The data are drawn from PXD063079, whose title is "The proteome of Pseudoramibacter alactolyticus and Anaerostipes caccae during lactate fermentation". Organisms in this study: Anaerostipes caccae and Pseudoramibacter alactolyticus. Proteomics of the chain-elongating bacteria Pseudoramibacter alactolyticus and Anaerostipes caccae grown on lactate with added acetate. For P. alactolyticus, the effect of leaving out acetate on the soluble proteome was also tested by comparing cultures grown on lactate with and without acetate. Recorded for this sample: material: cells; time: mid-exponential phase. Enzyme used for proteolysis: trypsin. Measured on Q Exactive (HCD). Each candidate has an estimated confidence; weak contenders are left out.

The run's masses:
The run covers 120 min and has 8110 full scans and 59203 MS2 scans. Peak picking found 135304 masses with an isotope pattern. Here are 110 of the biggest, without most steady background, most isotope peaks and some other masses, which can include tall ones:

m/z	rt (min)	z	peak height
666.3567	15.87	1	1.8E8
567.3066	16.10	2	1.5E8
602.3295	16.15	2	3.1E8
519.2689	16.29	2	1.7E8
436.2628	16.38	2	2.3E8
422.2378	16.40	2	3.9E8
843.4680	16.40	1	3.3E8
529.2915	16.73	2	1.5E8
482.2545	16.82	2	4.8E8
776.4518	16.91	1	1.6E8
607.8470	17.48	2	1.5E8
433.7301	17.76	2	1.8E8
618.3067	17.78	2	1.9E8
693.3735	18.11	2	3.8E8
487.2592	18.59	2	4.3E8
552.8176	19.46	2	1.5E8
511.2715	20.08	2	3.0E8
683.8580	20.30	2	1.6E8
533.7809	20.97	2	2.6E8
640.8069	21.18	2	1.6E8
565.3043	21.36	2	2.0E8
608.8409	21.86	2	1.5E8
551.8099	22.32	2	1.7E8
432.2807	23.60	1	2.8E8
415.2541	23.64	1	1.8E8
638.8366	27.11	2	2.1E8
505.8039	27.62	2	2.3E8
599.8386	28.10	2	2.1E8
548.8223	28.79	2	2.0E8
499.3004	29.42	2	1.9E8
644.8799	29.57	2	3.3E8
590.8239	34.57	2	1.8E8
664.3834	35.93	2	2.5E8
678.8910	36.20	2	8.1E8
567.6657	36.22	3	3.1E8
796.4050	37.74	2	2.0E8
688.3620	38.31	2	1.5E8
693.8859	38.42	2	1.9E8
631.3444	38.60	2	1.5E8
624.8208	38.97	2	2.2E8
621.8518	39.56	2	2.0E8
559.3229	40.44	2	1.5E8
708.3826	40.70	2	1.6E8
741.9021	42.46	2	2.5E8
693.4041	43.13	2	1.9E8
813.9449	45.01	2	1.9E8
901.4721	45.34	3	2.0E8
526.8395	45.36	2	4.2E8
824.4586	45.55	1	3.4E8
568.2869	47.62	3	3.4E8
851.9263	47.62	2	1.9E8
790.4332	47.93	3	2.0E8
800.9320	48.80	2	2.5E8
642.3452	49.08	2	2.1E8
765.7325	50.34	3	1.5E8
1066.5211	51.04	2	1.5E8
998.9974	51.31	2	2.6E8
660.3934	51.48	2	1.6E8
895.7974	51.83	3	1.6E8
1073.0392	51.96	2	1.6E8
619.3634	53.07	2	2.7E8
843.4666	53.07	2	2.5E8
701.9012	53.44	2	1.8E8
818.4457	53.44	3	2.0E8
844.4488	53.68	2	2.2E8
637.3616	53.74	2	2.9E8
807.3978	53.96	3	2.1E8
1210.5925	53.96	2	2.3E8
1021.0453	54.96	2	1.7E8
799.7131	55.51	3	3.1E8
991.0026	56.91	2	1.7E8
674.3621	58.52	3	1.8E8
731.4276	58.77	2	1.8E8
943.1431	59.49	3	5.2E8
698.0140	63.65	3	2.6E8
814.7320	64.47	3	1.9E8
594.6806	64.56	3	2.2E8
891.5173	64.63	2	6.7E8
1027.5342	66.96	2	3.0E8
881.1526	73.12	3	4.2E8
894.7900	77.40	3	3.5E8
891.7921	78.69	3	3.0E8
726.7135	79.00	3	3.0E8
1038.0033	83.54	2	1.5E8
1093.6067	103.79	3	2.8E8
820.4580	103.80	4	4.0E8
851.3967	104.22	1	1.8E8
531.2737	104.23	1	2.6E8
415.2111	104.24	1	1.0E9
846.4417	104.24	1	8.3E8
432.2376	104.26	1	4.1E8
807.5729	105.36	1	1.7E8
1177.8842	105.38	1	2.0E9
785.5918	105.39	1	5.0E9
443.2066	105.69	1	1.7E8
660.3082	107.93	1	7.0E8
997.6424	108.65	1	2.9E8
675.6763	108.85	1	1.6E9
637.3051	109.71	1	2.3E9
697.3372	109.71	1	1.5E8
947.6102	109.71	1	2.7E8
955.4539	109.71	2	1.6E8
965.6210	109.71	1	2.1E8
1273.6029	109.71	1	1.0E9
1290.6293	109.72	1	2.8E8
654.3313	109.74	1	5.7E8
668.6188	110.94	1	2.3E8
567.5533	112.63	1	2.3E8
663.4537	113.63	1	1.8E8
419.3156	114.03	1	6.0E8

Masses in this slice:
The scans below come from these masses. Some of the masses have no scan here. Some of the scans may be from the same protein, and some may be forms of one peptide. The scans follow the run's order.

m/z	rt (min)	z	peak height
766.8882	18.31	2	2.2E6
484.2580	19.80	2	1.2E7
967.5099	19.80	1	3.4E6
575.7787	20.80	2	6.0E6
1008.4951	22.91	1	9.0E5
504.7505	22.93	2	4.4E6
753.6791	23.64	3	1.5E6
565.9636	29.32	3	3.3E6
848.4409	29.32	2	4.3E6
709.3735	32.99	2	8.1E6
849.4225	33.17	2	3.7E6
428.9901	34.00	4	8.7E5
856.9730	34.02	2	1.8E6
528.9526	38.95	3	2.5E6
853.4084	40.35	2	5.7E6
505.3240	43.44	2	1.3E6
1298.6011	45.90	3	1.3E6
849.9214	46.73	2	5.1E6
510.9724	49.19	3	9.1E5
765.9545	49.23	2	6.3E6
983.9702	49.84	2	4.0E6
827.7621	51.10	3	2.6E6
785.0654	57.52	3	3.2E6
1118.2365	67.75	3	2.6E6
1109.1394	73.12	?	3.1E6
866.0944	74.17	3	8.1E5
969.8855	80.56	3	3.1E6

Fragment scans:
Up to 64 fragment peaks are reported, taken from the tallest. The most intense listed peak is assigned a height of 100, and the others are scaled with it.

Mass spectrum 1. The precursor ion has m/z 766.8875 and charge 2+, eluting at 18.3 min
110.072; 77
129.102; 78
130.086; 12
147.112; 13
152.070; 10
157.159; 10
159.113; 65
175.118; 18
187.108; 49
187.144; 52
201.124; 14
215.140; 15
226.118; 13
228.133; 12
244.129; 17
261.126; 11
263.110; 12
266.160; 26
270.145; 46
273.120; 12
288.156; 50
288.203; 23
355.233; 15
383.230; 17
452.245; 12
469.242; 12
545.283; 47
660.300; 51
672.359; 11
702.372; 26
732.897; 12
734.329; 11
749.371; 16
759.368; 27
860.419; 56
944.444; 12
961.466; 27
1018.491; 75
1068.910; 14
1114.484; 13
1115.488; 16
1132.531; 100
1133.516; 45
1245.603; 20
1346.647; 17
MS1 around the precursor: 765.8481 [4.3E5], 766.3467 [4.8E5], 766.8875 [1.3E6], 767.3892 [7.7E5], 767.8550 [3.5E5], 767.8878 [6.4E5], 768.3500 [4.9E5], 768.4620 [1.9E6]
ID: SVTINGTTVDQQNR
Estimated confidence: firm
Fragment annotation: 1132.531 -> y10+, 1018.491 -> y9+, 159.113 -> a2+, 860.419 -> y7+, 187.144 -> int. TI-CO, 660.300 -> y5+, 288.156 -> b3+, 187.108 -> b2+, 545.283 -> y4+, 270.145 -> b3-H2O+, 961.466 -> y8+, 759.368 -> y6+, 1245.603 -> y11+, 175.118 -> y1+, 383.230 -> b4-H2O+, 1346.647 -> y12+, 1115.488 -> y10-NH3+, 215.140 -> int. TI, 201.124 -> int. VT, 944.444 -> y8-NH3+, 228.133 -> int. IN, 273.120 -> int. NGT

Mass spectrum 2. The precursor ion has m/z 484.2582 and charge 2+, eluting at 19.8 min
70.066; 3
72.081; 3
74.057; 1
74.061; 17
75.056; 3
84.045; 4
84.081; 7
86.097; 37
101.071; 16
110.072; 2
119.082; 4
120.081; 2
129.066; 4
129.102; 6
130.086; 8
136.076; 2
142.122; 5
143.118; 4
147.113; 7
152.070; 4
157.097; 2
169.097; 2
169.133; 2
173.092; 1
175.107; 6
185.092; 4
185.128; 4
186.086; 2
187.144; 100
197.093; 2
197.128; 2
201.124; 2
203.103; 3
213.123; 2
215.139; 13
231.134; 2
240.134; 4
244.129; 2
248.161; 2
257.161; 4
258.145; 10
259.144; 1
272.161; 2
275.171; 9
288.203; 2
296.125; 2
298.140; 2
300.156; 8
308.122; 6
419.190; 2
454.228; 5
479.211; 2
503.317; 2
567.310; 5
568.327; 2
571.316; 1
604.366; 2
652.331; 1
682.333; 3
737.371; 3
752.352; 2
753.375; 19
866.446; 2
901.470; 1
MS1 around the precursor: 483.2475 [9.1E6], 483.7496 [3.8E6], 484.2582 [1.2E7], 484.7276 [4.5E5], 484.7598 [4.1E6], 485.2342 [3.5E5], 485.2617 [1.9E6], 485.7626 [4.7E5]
ID: ITGEIGYSK
Estimated confidence: good
Fragment annotation: 187.144 -> a2+, 86.097 -> Imm-L/I, 753.375 -> y7+, 74.061 -> Imm-T, 215.139 -> b2+, 130.086 -> y1-NH3+, 300.156 -> int. GEI, 147.113 -> y1+, 84.081 -> Imm-K-NH3, 129.102 -> y1-H2O+, 308.122 -> int. GYS, 567.310 -> y5+, 454.228 -> y4+, 84.045 -> Imm-E-H2O, 136.076 -> Imm-Y, 272.161 -> b3+, 197.128 -> b2-H2O+, 571.316 -> b6+

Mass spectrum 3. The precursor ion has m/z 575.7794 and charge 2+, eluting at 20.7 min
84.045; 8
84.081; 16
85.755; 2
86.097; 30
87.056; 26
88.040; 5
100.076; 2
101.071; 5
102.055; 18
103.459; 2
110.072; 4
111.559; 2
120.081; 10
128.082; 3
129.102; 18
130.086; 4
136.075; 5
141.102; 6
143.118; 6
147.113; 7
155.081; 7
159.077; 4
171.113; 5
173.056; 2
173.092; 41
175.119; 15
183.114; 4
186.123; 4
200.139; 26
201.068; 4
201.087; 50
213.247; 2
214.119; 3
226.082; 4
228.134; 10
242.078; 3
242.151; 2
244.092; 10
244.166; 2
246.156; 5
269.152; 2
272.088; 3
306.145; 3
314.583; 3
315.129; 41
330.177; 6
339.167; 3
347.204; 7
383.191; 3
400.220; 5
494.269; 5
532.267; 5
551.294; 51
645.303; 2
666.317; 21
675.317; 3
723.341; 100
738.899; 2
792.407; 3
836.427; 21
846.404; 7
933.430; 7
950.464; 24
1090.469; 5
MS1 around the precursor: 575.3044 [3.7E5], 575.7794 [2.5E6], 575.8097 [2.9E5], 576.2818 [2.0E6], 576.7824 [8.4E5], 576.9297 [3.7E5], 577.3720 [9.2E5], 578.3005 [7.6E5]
ID: AENLGDGFTAR
Estimated confidence: firm
Fragment annotation: 723.341 -> y7+, 551.294 -> y5+, 201.087 -> b2+, 315.129 -> b3+, 173.092 -> a2+, 86.097 -> Imm-L/I, 200.139 -> int. NL-CO, 87.056 -> Imm-N, 950.464 -> y9+, 836.427 -> y8+, 666.317 -> y6+, 102.055 -> Imm-E, 175.119 -> y1+, 120.081 -> Imm-F, 244.092 -> int. EN, 228.134 -> int. NL, 84.045 -> Imm-E-H2O, 347.204 -> y3+, 143.118 -> int. LG-CO, 330.177 -> y3-NH3+, 246.156 -> y2+, 171.113 -> int. LG, 88.040 -> Imm-D, 494.269 -> y4+, 226.082 -> int. EN-H2O, 306.145 -> int. GFT, 173.056 -> int. GD

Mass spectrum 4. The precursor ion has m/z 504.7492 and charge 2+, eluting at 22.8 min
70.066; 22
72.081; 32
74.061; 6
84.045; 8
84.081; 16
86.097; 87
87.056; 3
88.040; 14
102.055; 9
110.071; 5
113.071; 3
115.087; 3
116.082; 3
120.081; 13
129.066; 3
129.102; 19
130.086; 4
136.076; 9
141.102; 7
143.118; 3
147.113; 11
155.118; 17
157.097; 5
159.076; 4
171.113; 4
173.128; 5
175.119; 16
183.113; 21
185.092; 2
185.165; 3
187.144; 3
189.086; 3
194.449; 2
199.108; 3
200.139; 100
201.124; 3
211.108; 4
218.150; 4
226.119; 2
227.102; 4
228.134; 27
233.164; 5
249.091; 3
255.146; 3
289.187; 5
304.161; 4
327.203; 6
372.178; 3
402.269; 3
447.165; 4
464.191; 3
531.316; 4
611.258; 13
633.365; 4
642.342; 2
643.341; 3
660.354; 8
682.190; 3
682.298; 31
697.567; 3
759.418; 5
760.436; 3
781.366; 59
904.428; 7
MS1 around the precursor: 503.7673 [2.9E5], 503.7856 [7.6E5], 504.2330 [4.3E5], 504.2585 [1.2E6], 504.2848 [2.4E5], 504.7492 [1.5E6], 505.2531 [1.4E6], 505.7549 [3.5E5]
ID: NIVAFC[+57.0215]ER
Estimated confidence: firm
Fragment annotation: 200.139 -> a2+, 86.097 -> Imm-L/I, 781.366 -> y6+, 72.081 -> Imm-V, 682.298 -> y5+, 228.134 -> b2+, 175.119 -> y1+, 611.258 -> y4+, 120.081 -> Imm-F, 102.055 -> Imm-E, 84.045 -> Imm-E-H2O, 327.203 -> b3+, 447.165 -> y3-NH3+, 304.161 -> y2+, 211.108 -> b2-NH3+, 171.113 -> int. VA, 143.118 -> int. VA-CO, 464.191 -> y3+, 87.056 -> a1+

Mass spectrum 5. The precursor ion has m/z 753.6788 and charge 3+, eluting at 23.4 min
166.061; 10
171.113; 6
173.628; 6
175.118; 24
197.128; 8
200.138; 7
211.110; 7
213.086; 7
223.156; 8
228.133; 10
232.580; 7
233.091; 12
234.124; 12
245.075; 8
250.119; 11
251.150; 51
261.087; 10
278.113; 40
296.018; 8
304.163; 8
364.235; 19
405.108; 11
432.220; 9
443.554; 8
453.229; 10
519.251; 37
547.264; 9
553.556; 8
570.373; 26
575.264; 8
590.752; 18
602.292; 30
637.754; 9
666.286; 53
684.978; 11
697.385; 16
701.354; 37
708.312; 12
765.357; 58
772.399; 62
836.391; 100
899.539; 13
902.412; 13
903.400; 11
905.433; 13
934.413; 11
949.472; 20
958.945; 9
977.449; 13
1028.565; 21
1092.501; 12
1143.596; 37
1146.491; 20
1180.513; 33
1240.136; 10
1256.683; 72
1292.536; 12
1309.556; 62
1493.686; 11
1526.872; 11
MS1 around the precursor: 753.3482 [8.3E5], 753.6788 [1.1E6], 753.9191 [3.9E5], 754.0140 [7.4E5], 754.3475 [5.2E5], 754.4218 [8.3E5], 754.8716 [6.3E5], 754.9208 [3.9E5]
ID: unassigned

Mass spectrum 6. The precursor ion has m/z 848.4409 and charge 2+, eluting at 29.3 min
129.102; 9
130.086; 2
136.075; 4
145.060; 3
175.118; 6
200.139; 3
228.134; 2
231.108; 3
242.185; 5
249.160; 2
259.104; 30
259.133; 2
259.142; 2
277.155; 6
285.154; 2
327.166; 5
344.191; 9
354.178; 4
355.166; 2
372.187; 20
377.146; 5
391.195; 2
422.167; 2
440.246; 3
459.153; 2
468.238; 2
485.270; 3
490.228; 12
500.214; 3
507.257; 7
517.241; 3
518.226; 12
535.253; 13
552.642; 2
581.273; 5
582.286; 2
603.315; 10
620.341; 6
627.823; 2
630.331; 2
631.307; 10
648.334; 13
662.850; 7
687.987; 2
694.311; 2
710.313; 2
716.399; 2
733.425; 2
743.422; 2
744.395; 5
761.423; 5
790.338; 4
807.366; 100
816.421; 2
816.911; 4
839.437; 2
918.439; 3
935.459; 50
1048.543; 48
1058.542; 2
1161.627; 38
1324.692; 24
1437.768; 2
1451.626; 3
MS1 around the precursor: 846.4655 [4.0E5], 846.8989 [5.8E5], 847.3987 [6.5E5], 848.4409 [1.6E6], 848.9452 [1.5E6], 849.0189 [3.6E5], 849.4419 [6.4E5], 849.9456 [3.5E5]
ID: SGNLYLLKPESSMTR
Estimated confidence: firm
Fragment annotation: 807.366 -> y7+, 935.459 -> y8+, 1048.543 -> y9+, 1161.627 -> y10+, 259.104 -> b3+, 1324.692 -> y11+, 372.187 -> b4+, 535.253 -> b5+, 648.334 -> b6+, 518.226 -> b5-NH3+, 631.307 -> b6-NH3+, 344.191 -> a4+, 662.850 -> y11++, 507.257 -> a5+, 620.341 -> a6+, 175.118 -> y1+, 277.155 -> int. LY, 761.423 -> b7+, 581.273 -> y5+, 242.185 -> int. LK, 744.395 -> b7-NH3+, 790.338 -> y7-NH3+, 136.075 -> Imm-Y, 354.178 -> b4-H2O+, 145.060 -> b2+, 231.108 -> a3+, 517.241 -> b5-H2O+, 918.439 -> y8-NH3+, 200.139 -> int. NL-CO, 485.270 -> b9-NH3++, 630.331 -> b6-H2O+, 710.313 -> y6+, 285.154 -> int. GNL, 1437.768 -> y12+, 249.160 -> int. LY-CO, 228.134 -> int. NL, 839.437 -> p-H2O++, 468.238 -> y8++, 391.195 -> int. NLY, 733.425 -> a7+, 259.142 -> y2-NH3+

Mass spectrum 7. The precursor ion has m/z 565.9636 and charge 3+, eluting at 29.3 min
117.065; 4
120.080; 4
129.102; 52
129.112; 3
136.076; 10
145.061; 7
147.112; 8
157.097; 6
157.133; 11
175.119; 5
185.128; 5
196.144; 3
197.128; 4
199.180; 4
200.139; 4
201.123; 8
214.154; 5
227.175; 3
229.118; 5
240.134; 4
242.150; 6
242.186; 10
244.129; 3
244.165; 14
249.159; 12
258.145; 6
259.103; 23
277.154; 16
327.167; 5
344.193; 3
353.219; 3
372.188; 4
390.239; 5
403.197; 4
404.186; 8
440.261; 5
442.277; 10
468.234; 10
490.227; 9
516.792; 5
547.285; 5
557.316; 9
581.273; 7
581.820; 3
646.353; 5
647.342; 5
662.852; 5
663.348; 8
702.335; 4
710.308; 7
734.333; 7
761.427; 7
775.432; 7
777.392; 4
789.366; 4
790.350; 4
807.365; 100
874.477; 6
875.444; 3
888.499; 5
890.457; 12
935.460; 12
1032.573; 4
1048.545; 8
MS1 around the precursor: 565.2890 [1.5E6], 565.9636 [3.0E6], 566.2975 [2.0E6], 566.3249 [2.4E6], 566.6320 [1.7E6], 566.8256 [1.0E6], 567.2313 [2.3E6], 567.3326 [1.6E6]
Same neutral mass as scan 6, at another charge and at about the same time. Recurring here: that scan's y1+, y5+, y6+, y7+, y8+, y8++, y9+ and y11++.
ID: SGNLYLLKPESSMTR
Estimated confidence: firm
Fragment annotation: 807.365 -> y7+, 259.103 -> b3+, 277.154 -> int. LY, 249.159 -> int. LY-CO, 935.460 -> y8+, 242.186 -> int. LK, 136.076 -> Imm-Y, 468.234 -> y8++, 404.186 -> y7++, 1048.545 -> y9+, 663.348 -> y11++ iso1, 145.061 -> b2+, 581.273 -> y5+, 710.308 -> y6+, 662.852 -> y11++, 175.119 -> y1+, 390.239 -> int. LYL, 372.188 -> b4+, 199.180 -> int. LL-CO, 117.065 -> a2+, 227.175 -> int. LL, 344.193 -> a4+, 129.112 -> Imm-R

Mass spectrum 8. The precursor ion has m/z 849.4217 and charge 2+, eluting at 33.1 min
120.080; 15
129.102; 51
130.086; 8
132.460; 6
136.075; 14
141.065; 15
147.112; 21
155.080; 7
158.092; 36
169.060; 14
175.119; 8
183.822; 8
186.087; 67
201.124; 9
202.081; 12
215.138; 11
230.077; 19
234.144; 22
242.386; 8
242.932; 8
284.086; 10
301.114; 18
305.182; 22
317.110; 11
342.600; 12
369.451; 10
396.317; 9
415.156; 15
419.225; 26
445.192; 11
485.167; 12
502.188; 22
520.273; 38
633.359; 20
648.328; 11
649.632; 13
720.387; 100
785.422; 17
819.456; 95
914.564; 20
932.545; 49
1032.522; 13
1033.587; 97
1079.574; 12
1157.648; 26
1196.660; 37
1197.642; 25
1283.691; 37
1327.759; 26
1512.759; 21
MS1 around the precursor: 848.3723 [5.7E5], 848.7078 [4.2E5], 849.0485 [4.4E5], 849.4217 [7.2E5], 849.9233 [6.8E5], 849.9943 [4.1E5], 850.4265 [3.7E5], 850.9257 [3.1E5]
ID: NADNSYTIVSLTNASK
Estimated confidence: firm
Fragment annotation: 720.387 -> y7+, 1033.587 -> y10+, 819.456 -> y8+, 186.087 -> b2+, 129.102 -> y1-H2O+, 932.545 -> y9+, 520.273 -> y5+, 1283.691 -> y12+, 1196.660 -> y11+, 158.092 -> a2+, 419.225 -> y4+, 234.144 -> y2+, 502.188 -> b5+, 305.182 -> y3+, 1512.759 -> y14+, 147.112 -> y1+, 633.359 -> y6+, 230.077 -> int. DN, 301.114 -> b3+, 415.156 -> b4+, 169.060 -> b2-NH3+, 136.075 -> Imm-Y, 485.167 -> b5-NH3+, 202.081 -> int. NS, 215.138 -> int. TI, 317.110 -> int. DNS, 284.086 -> b3-NH3+, 201.124 -> int. SL, 130.086 -> y1-NH3+

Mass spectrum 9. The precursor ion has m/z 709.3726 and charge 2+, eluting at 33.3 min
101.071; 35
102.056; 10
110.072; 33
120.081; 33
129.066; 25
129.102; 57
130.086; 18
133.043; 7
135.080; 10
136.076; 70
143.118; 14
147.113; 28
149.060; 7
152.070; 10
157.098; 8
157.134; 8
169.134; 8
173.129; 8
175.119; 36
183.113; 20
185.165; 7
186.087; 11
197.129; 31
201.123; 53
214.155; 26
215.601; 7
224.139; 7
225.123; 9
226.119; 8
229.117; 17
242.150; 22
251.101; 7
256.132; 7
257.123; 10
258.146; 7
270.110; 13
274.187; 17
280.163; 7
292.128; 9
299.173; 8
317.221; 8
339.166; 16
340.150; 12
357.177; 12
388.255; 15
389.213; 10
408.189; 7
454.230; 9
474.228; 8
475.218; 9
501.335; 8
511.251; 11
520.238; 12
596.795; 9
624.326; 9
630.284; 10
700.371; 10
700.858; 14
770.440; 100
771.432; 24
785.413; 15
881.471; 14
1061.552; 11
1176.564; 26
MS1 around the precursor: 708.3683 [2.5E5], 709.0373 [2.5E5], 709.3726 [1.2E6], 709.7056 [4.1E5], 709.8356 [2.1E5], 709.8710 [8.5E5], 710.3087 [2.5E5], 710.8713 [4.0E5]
ID: QLDYQPGDIAGIK
Estimated confidence: firm
Fragment annotation: 770.440 -> y8+, 136.076 -> Imm-Y, 129.102 -> y1-H2O+, 201.123 -> int. LD-CO, 101.071 -> a1+, 147.113 -> y1+, 214.155 -> a2+, 129.066 -> int. AG, 242.150 -> b2+, 130.086 -> y1-NH3+, 229.117 -> int. LD, 339.166 -> b3-H2O+, 388.255 -> y4+, 700.858 -> p-NH3++, 881.471 -> y9-NH3+, 270.110 -> int. PGD, 357.177 -> b3+, 340.150 -> b3-NH3+, 520.238 -> b4+, 511.251 -> int. PGDIAG, 1061.552 -> y10+, 630.284 -> b5-H2O+, 700.371 -> p-H2O++, 454.230 -> int. PGDIA, 292.128 -> int. YQ, 225.123 -> b2-NH3+, 226.119 -> int. QP, 317.221 -> y3+, 501.335 -> y5+, 224.139 -> b2-H2O+

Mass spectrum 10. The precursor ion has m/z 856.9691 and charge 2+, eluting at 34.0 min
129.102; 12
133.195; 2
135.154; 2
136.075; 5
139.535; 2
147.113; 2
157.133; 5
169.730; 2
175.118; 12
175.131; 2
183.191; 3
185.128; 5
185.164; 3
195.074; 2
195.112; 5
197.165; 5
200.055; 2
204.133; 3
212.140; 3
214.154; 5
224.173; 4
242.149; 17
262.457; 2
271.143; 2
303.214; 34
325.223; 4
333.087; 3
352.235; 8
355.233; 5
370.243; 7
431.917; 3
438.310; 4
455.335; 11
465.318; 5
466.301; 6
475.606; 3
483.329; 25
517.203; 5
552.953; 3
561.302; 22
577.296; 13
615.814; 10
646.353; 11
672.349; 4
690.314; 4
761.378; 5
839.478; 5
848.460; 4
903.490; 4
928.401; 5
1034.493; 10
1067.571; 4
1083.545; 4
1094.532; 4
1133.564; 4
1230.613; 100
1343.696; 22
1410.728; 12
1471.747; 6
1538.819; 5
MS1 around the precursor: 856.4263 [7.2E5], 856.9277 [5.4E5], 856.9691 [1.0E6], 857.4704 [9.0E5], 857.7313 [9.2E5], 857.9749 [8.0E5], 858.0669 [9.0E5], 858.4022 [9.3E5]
ID: KLQLPVC[+57.0215]IDVEDKR
Estimated confidence: firm
Fragment annotation: 1230.613 -> y10+, 303.214 -> y2+, 483.329 -> b4+, 1343.696 -> y11+, 242.149 -> int. LQ, 175.118 -> y1+, 1410.728 -> b12+, 455.335 -> a4+, 646.353 -> y5+, 1034.493 -> y8+, 615.814 -> y10++, 352.235 -> b3-H2O+, 370.243 -> b3+, 1471.747 -> y12+, 466.301 -> b4-NH3+, 839.478 -> b7+, 761.378 -> y6+, 355.233 -> int. LQL, 1538.819 -> b13+, 465.318 -> b4-H2O+, 214.154 -> int. LQ-CO, 848.460 -> p-NH3++, 1133.564 -> y9+, 672.349 -> y11++, 224.173 -> b2-H2O+

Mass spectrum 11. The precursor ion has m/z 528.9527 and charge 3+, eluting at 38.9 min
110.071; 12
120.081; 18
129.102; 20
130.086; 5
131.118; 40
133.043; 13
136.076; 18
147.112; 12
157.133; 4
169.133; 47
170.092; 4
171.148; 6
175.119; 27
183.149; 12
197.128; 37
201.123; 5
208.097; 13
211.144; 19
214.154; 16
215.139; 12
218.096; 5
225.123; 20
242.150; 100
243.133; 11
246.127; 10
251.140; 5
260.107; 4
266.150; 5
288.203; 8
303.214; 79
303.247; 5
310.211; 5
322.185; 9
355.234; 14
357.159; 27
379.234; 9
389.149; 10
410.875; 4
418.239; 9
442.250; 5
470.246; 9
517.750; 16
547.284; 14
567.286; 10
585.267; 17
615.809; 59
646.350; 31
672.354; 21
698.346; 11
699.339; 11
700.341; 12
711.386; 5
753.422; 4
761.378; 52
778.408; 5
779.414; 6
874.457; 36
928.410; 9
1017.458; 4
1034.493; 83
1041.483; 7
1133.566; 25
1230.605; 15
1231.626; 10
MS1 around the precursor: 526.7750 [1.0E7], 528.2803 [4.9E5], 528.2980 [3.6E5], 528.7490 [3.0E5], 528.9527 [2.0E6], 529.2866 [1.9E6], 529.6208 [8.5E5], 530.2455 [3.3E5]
Relative to scan 10, this peptide measures about 128.09 Da lighter. The peaks in common include that scan's y2+, y5+, y6+, y8+, y9+, y10+, y10++ and y11++. Shifted by that mass: that scan's b3+ to 242.150 (b2+ here), b4+ to 355.234 (b3+ here), b7+ to 711.386 (b6+ here).
ID: LQLPVC[+57.0215]IDVEDKR
Estimated confidence: firm
Fragment annotation: 242.150 -> b2+, 1034.493 -> y8+, 303.214 -> y2+, 615.809 -> y10++, 761.378 -> y6+, 169.133 -> int. PV-CO, 197.128 -> int. PV, 874.457 -> y7+, 646.350 -> y5+, 357.159 -> int. PVC[+57.0215], 175.119 -> y1+, 1133.566 -> y9+, 672.354 -> y11++, 225.123 -> b2-NH3+, 211.144 -> int. LP, 585.267 -> int. PVC[+57.0215]ID, 214.154 -> a2+, 517.750 -> y8++, 1230.605 -> y10+, 355.234 -> b3+, 547.284 -> y4+, 133.043 -> Imm-C(cam), 183.149 -> int. LP-CO, 389.149 -> int. C[+57.0215]ID, 567.286 -> y9++, 470.246 -> int. LPVC[+57.0215], 418.239 -> y3+, 711.386 -> b6+, 310.211 -> int. LPV, 410.875 -> y10+++, 1017.458 -> y8-NH3+, 260.107 -> int. VC[+57.0215]

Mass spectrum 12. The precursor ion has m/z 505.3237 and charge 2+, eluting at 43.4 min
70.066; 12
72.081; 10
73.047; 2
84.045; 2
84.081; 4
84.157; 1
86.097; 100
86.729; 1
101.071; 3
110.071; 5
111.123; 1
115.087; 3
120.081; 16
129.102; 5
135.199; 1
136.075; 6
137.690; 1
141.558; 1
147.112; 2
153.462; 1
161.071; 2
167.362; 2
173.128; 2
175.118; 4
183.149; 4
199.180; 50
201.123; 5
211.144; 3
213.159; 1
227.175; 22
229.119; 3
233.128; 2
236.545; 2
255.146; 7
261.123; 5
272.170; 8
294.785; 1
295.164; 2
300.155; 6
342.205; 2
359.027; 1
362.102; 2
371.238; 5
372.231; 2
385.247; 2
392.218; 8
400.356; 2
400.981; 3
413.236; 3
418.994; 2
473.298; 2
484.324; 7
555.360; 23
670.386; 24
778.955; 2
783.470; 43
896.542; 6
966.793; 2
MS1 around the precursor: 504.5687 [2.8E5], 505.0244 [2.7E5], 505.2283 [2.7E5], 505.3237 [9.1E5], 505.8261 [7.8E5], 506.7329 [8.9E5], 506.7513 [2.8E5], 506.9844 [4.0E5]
ID: IILDALVPR
Estimated confidence: firm
Fragment annotation: 86.097 -> Imm-L/I, 199.180 -> a2+, 783.470 -> y7+, 670.386 -> y6+, 555.360 -> y5+, 227.175 -> b2+, 70.066 -> Imm-P, 72.081 -> Imm-V, 272.170 -> y2+, 484.324 -> y4+, 255.146 -> y2-NH3+, 300.155 -> int. LDA, 896.542 -> y8+, 201.123 -> int. LD-CO, 371.238 -> y3+, 175.118 -> y1+, 229.119 -> int. LD, 413.236 -> int. ILDA, 213.159 -> int. LV

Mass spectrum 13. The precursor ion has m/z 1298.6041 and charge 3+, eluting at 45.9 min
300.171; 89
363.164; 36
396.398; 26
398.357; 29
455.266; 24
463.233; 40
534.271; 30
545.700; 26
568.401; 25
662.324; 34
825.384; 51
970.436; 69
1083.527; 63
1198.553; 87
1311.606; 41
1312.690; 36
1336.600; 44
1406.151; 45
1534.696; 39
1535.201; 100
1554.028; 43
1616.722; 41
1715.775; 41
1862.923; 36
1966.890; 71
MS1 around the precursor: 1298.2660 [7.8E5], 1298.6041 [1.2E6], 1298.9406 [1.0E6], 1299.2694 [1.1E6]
ID: IWYAQYPYHWSESSKPSYGNHIDIWQYSSSGR isolated at M+1
Estimated confidence: good
Fragment annotation: 1535.201 -> y26++ iso1, 300.171 -> b2+, 1198.553 -> y10+, 1966.890 -> y17+, 970.436 -> y8+, 1083.527 -> y9+, 825.384 -> b6+, 1715.775 -> y29++, 463.233 -> b3+, 1534.696 -> y26++, 363.164 -> int. YAQ, 662.324 -> b5+, 534.271 -> b4+

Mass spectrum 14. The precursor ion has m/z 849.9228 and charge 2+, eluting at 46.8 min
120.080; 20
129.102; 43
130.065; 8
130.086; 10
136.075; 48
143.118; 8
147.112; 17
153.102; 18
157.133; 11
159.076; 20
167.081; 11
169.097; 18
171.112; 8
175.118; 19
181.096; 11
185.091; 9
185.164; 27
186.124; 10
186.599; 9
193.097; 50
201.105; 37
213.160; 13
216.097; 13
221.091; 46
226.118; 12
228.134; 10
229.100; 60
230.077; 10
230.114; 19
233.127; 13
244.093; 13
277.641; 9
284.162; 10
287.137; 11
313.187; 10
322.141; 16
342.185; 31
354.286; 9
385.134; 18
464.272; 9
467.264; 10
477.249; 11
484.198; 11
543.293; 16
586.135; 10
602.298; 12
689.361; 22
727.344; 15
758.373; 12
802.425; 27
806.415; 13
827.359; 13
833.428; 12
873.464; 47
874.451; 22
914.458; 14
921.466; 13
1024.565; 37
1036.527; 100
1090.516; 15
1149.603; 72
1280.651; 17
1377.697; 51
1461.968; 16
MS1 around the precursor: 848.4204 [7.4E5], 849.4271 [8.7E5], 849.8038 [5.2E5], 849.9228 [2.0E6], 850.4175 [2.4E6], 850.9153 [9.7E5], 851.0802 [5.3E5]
ID: GYTPMLYANQNWLK
Estimated confidence: firm
Fragment annotation: 1036.527 -> y8+, 1149.603 -> y9+, 229.100 -> int. PM, 1377.697 -> y11+, 193.097 -> a2+, 136.075 -> Imm-Y, 873.464 -> y7+, 221.091 -> b2+, 129.102 -> y1-H2O+, 201.105 -> int. PM-CO, 342.185 -> int. PML, 802.425 -> y6+, 689.361 -> y11++, 1280.651 -> y10+, 147.112 -> y1+, 322.141 -> b3+, 543.293 -> y4-NH3+, 130.086 -> y1-NH3+

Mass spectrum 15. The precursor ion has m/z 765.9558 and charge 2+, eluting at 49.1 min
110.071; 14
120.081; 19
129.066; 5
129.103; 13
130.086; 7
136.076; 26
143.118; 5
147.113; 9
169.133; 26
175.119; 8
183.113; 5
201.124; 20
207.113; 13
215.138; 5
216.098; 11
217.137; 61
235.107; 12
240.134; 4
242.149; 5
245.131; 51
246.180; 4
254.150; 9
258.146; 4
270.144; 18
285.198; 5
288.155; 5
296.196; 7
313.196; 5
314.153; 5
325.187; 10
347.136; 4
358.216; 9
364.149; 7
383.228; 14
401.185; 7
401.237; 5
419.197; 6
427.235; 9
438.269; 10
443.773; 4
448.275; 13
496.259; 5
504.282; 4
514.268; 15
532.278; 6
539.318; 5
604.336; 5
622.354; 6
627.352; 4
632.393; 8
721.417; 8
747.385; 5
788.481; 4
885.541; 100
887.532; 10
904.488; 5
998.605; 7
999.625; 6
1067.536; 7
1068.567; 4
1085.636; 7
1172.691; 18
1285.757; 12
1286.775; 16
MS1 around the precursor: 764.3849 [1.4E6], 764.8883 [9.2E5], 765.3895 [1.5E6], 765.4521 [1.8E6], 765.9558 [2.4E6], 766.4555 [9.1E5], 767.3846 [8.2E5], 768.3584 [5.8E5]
ID: IMLSSLPGVAITTVK isolated at M+1
Estimated confidence: firm
Fragment annotation: 885.541 -> y9+, 217.137 -> a2+, 245.131 -> b2+, 201.124 -> int. LS, 1172.691 -> y12+, 270.144 -> int. LSS-H2O, 514.268 -> b5-H2O+, 129.103 -> y1-H2O+, 448.275 -> y4+, 1285.757 -> y13+, 438.269 -> int. PGVAI, 325.187 -> int. PGVA, 147.113 -> y1+, 254.150 -> int. PGV, 427.235 -> b4-H2O+, 358.216 -> b3+, 632.393 -> y6+, 1085.636 -> y11+, 130.086 -> y1-NH3+, 998.605 -> y10+, 532.278 -> b5+, 419.197 -> int. MLSS, 401.237 -> int. LSSL, 288.155 -> int. LSS, 539.318 -> int. PGVAIT, 183.113 -> int. LS-H2O, 215.138 -> int. IT, 788.481 -> y8+, 504.282 -> a5+, 246.180 -> y2+, 627.352 -> b6-H2O+

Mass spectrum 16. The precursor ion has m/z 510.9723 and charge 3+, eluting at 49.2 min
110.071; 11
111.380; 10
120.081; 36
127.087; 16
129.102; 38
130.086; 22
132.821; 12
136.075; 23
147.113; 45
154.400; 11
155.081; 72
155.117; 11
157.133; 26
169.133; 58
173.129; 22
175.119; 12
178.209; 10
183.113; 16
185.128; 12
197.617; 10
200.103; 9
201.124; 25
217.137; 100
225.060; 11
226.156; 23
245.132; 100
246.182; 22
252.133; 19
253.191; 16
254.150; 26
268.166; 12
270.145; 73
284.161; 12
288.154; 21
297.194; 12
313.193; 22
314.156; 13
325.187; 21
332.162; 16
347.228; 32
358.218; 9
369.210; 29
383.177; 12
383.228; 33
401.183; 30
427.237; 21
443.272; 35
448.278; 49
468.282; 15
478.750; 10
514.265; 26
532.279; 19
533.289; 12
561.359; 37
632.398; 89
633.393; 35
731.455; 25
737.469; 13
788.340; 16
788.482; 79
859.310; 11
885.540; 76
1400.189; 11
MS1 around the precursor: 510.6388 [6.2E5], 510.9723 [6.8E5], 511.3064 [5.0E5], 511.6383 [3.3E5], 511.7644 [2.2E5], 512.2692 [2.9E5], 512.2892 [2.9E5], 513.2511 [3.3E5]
ID: IMLSSLPGVAITTVK isolated at M+1
Estimated confidence: firm
Fragment annotation: 245.132 -> b2+, 217.137 -> a2+, 632.398 -> y6+, 788.482 -> y8+, 885.540 -> y9+, 270.145 -> int. LSS-H2O, 155.081 -> int. PG, 448.278 -> y4+, 147.113 -> y1+, 129.102 -> y1-H2O+, 561.359 -> y5+, 443.272 -> y9++, 347.228 -> y3+, 514.265 -> b5-H2O+, 157.133 -> int. AI-CO, 254.150 -> int. PGV, 201.124 -> int. LS, 731.455 -> y7+, 173.129 -> int. LS-CO, 246.182 -> y2+, 130.086 -> y1-NH3+, 288.154 -> int. LSS, 325.187 -> int. PGVA, 427.237 -> b4-H2O+, 532.279 -> b5+, 183.113 -> int. LS-H2O, 127.087 -> int. PG-CO, 332.162 -> int. MLS, 185.128 -> int. AI, 268.166 -> int. LPG, 358.218 -> b3+

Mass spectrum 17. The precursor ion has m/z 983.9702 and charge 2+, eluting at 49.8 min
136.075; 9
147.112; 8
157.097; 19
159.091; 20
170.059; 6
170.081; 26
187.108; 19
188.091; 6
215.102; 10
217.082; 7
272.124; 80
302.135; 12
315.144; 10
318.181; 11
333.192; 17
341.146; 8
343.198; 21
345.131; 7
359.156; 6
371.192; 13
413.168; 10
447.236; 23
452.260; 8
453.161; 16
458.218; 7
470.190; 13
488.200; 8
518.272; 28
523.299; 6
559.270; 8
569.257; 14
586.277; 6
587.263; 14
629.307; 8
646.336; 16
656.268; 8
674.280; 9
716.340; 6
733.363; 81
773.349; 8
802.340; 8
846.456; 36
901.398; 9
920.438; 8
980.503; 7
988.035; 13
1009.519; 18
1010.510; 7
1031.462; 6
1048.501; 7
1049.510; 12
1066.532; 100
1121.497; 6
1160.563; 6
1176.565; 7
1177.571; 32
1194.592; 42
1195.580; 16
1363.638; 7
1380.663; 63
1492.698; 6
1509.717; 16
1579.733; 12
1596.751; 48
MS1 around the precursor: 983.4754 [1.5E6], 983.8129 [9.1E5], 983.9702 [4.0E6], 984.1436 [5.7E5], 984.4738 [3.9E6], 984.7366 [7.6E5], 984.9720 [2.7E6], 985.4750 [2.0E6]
ID: GVDVSEWQGYISQANWK
Estimated confidence: firm
Fragment annotation: 1066.532 -> y9+, 733.363 -> y6+, 272.124 -> b3+, 1380.663 -> y11+, 1596.751 -> y13+, 1194.592 -> y10+, 846.456 -> y7+, 1177.571 -> y10-NH3+, 518.272 -> y4+, 447.236 -> y3+, 343.198 -> a4+, 159.091 -> Imm-W, 187.108 -> int. VS, 157.097 -> b2+, 1009.519 -> y8+, 333.192 -> y2+, 1509.717 -> y12+, 646.336 -> y5+, 569.257 -> b6-H2O+, 587.263 -> b6+, 371.192 -> b4+, 302.135 -> int. DVS, 1049.510 -> y9-NH3+, 1579.733 -> y13-NH3+, 215.102 -> int. VD, 315.144 -> int. WQ, 901.398 -> b8+, 136.075 -> Imm-Y, 629.307 -> y5-NH3+, 559.270 -> a6+, 147.112 -> y1+, 773.349 -> b7+, 458.218 -> b5+, 1176.565 -> y10-H2O+, 1363.638 -> y11-NH3+, 217.082 -> int. SE, 716.340 -> y6-NH3+, 1492.698 -> y12-NH3+, 1121.497 -> b10+

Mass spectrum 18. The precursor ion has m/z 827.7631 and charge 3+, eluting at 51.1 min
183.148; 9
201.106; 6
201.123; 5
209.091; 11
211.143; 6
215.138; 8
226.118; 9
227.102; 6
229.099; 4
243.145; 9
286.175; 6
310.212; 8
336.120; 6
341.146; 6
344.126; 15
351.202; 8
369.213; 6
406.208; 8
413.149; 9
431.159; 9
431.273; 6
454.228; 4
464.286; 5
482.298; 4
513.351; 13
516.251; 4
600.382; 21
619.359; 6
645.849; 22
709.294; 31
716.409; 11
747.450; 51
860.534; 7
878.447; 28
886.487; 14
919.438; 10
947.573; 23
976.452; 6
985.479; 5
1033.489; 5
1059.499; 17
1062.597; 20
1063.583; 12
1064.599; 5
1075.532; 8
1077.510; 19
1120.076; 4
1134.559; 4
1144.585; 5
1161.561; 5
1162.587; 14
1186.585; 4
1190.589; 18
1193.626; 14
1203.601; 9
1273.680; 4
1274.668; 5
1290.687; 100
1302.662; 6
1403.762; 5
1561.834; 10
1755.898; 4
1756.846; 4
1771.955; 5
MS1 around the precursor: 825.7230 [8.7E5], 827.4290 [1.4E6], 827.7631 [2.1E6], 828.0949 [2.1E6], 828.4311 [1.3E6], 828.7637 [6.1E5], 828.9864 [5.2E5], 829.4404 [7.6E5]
ID: NKYDGMPIGTLPMDSIFSPIRK isolated at M+1
Estimated confidence: firm
Fragment annotation: 1290.687 -> y11+, 747.450 -> y6+, 709.294 -> b6+, 947.573 -> y8+, 645.849 -> y11++, 600.382 -> y5+, 1062.597 -> y9+, 1077.510 -> b10+, 1190.589 -> b11+, 1059.499 -> b10-H2O+, 344.126 -> int. PMD, 1162.587 -> a11+, 1193.626 -> y10+, 886.487 -> y16++, 513.351 -> y4+, 919.438 -> b8+, 1561.834 -> y14+, 226.118 -> b2-NH3+, 243.145 -> b2+, 431.159 -> int. PMDS, 183.148 -> int. PI-CO, 406.208 -> b3+, 215.138 -> int. TL, 860.534 -> y7+, 976.452 -> b9+, 211.143 -> int. PI, 201.106 -> int. MP-CO, 336.120 -> int. YDG, 369.213 -> int. PIGT, 1771.955 -> y16+, 1403.762 -> y12+, 201.123 -> int. SI, 482.298 -> int. PIGTL, 1273.680 -> y11-NH3+, 229.099 -> int. MP

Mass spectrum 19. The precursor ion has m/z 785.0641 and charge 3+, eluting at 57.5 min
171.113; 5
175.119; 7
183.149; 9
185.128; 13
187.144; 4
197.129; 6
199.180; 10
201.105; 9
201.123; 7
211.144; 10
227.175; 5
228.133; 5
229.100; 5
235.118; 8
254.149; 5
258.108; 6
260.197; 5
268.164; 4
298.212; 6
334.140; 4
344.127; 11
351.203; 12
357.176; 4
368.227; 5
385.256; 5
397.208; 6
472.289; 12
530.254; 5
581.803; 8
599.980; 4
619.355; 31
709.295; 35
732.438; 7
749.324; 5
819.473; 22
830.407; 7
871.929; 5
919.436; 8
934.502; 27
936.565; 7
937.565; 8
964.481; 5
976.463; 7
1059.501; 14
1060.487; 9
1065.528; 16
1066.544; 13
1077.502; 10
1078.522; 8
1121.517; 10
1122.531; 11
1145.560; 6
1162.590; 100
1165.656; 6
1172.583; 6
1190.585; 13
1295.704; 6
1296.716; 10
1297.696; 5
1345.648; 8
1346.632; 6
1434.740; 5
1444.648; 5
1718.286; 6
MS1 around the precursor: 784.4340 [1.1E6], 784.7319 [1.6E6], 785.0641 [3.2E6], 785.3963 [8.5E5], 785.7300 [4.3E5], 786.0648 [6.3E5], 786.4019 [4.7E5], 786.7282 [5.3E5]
ID: NKYDGMPIGTLPMDSIFSPIR isolated at M+1
Estimated confidence: firm
Fragment annotation: 1162.590 -> y10+, 709.295 -> b6+, 619.355 -> y5+, 934.502 -> y8+, 819.473 -> y7+, 1065.528 -> y9+, 1059.501 -> b10-H2O+, 1190.585 -> b11+, 472.289 -> y4+, 344.127 -> int. PMD, 1077.502 -> b10+, 211.144 -> int. PI, 201.105 -> int. MP-CO, 1060.487 -> b10-NH3+, 183.149 -> int. PI-CO, 581.803 -> y10++, 919.436 -> b8+, 175.119 -> y1+, 201.123 -> int. SI, 732.438 -> y6+, 976.463 -> b9+, 1172.583 -> b11-H2O+, 1145.560 -> y10-NH3+, 229.100 -> int. MP, 530.254 -> b10-H2O++, 228.133 -> y4-NH3++, 368.227 -> y3-NH3+, 385.256 -> y3+, 171.113 -> int. IG, 268.164 -> int. PIG

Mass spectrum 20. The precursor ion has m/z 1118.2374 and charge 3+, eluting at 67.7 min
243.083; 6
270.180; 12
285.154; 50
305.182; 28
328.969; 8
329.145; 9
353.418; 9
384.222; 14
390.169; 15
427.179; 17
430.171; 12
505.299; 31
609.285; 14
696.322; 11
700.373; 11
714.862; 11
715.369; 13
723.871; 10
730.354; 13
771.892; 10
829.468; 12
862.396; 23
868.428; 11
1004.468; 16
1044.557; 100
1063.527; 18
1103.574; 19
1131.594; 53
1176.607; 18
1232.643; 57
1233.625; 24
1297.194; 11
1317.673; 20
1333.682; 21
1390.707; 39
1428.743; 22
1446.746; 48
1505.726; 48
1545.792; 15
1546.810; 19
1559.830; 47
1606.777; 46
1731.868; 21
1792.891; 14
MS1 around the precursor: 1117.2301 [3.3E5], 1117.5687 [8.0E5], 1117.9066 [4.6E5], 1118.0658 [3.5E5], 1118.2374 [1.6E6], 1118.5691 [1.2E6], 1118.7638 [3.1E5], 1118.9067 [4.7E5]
ID: VGQVTDFDKLTLEIWTDGTTSPEEALSLSAK isolated at M+1
Estimated confidence: firm
Fragment annotation: 1044.557 -> y10+, 1232.643 -> y12+, 1131.594 -> y11+, 285.154 -> b3+, 1446.746 -> b13+, 1505.726 -> y15+, 1559.830 -> b14+, 1606.777 -> y16+, 1390.707 -> y14+, 505.299 -> y5+, 305.182 -> y3+, 862.396 -> b8+, 1428.743 -> b13-H2O+, 1333.682 -> y13+, 1103.574 -> b10+, 427.179 -> int. PEEA, 384.222 -> b4+, 715.369 -> b13-NH3++, 723.871 -> b13++

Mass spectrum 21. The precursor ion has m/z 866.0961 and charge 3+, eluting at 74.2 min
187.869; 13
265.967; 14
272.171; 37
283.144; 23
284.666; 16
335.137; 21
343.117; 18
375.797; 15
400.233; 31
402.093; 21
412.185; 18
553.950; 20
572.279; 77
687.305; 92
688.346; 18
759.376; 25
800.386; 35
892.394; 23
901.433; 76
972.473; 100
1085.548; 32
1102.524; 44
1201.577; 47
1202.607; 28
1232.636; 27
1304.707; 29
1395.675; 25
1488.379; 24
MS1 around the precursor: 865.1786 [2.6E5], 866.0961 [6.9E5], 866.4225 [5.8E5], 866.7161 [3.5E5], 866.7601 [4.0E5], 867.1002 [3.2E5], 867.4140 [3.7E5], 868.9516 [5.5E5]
ID: QVEQFLNDAGVYFLATLDGDQPR
Estimated confidence: firm
Fragment annotation: 972.473 -> y9+, 687.305 -> y6+, 572.279 -> y5+, 901.433 -> y8+, 1201.577 -> b11+, 1102.524 -> b10+, 272.171 -> y2+, 800.386 -> y7+, 1085.548 -> y10+, 400.233 -> y3+, 1232.636 -> y11+, 1395.675 -> y12+

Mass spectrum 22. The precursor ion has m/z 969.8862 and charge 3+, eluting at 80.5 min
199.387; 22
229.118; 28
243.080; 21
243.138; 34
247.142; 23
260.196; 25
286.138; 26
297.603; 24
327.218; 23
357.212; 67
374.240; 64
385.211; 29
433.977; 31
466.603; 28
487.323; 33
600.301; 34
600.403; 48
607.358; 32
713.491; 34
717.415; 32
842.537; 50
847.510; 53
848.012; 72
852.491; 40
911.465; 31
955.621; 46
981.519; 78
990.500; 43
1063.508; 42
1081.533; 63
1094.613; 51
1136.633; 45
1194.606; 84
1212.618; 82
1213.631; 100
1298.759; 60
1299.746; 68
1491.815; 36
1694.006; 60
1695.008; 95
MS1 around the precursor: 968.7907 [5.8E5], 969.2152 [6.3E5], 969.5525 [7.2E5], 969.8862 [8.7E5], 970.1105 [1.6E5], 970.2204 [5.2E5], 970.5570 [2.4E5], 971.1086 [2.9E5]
ID: IDGVLHEFSTIPGIKEDVIEILLNLK isolated at M+2
Estimated confidence: firm
Fragment annotation: 1213.631 -> b11+ iso1, 1695.008 -> y15+ iso1, 1194.606 -> b11-H2O+, 1212.618 -> b11+, 848.012 -> y15++ iso1, 357.212 -> y3-NH3+, 374.240 -> y3+, 1081.533 -> b10-H2O+, 1298.759 -> y11+, 1694.006 -> y15+, 847.510 -> y15++, 842.537 -> y7+, 600.403 -> y5+, 955.621 -> y8+, 713.491 -> y6+, 487.323 -> y4+, 911.465 -> b8+, 385.211 -> b4+, 229.118 -> b2+, 286.138 -> b3+, 260.196 -> y2+

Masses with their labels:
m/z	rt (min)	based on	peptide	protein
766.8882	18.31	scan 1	SVTINGTTVDQQNR	Glycosyl hydrolase family 25 (E6MFB0)
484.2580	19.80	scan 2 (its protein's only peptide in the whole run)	ITGEIGYSK	Transcriptional regulator, AraC family (B0MJ04) (rests on one peptide)
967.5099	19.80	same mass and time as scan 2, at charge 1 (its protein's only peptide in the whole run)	ITGEIGYSK	Transcriptional regulator, AraC family (B0MJ04) (rests on one peptide)
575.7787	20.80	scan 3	AENLGDGFTAR	Glycosyl hydrolase family 25 (E6MFB0)
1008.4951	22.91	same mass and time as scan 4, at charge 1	NIVAFC[+57.0215]ER	Glycosyl hydrolase family 25 (E6MFB0)
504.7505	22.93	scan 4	NIVAFC[+57.0215]ER	Glycosyl hydrolase family 25 (E6MFB0)
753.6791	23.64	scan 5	unknown	-
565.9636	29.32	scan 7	SGNLYLLKPESSMTR	Glycosyl hydrolase family 25 (E6MFB0)
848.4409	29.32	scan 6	SGNLYLLKPESSMTR	Glycosyl hydrolase family 25 (E6MFB0)
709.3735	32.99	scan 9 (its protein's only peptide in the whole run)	QLDYQPGDIAGIK	prfB (rests on one peptide)
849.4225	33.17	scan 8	NADNSYTIVSLTNASK	Glycosyl hydrolase family 25 (E6MFB0)
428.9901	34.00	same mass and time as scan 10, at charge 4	KLQLPVC[+57.0215]IDVEDKR	Glycosyl hydrolase family 25 (E6MFB0)
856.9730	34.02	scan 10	KLQLPVC[+57.0215]IDVEDKR	Glycosyl hydrolase family 25 (E6MFB0)
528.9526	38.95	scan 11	LQLPVC[+57.0215]IDVEDKR	Glycosyl hydrolase family 25 (E6MFB0)
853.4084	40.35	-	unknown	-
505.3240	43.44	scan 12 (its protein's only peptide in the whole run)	IILDALVPR	hslU (rests on one peptide)
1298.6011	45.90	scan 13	IWYAQYPYHWSESSKPSYGNHIDIWQYSSSGR isolated at M+1	Glycosyl hydrolase family 25 (E6MFB0)
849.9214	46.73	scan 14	GYTPMLYANQNWLK	Glycosyl hydrolase family 25 (E6MFB0)
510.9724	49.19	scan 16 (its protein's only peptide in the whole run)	IMLSSLPGVAITTVK isolated at M+1	rpoA (rests on one peptide)
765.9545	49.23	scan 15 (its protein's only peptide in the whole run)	IMLSSLPGVAITTVK isolated at M+1	rpoA (rests on one peptide)
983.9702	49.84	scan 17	GVDVSEWQGYISQANWK	Glycosyl hydrolase family 25 (E6MFB0)
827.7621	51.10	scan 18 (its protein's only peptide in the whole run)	NKYDGMPIGTLPMDSIFSPIRK isolated at M+1	rpoA (rests on one peptide)
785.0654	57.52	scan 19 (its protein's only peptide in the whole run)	NKYDGMPIGTLPMDSIFSPIR isolated at M+1	rpoA (rests on one peptide)
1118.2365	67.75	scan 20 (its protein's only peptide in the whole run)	VGQVTDFDKLTLEIWTDGTTSPEEALSLSAK isolated at M+1	rpoA (rests on one peptide)
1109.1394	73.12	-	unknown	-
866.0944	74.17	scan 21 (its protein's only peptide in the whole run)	QVEQFLNDAGVYFLATLDGDQPR	Pyridoxamine 5'-phosphate oxidase family protein (E6MK63) (rests on one peptide)
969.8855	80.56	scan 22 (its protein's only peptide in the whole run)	IDGVLHEFSTIPGIKEDVIEILLNLK isolated at M+2	rpoA (rests on one peptide)

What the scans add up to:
- Scans 1, 3, 4, 6, 7, 8, 10, 11, 13, 14 and 17: 10 peptides of Glycosyl hydrolase family 25 (HMP0721_0693, E6MFB0). These scans cover residues 435-445, 454-467, 480-495, 528-542, 590-606, 677-690, 702-709, 714-727 and 740-771 of its 788 residues.
- Scans 15, 16, 18, 19, 20 and 22: 5 peptides of DNA-directed RNA polymerase subunit alpha (rpoA, E6MHJ7). These scans cover residues 43-83, 154-175 and 185-215 of its 318 residues.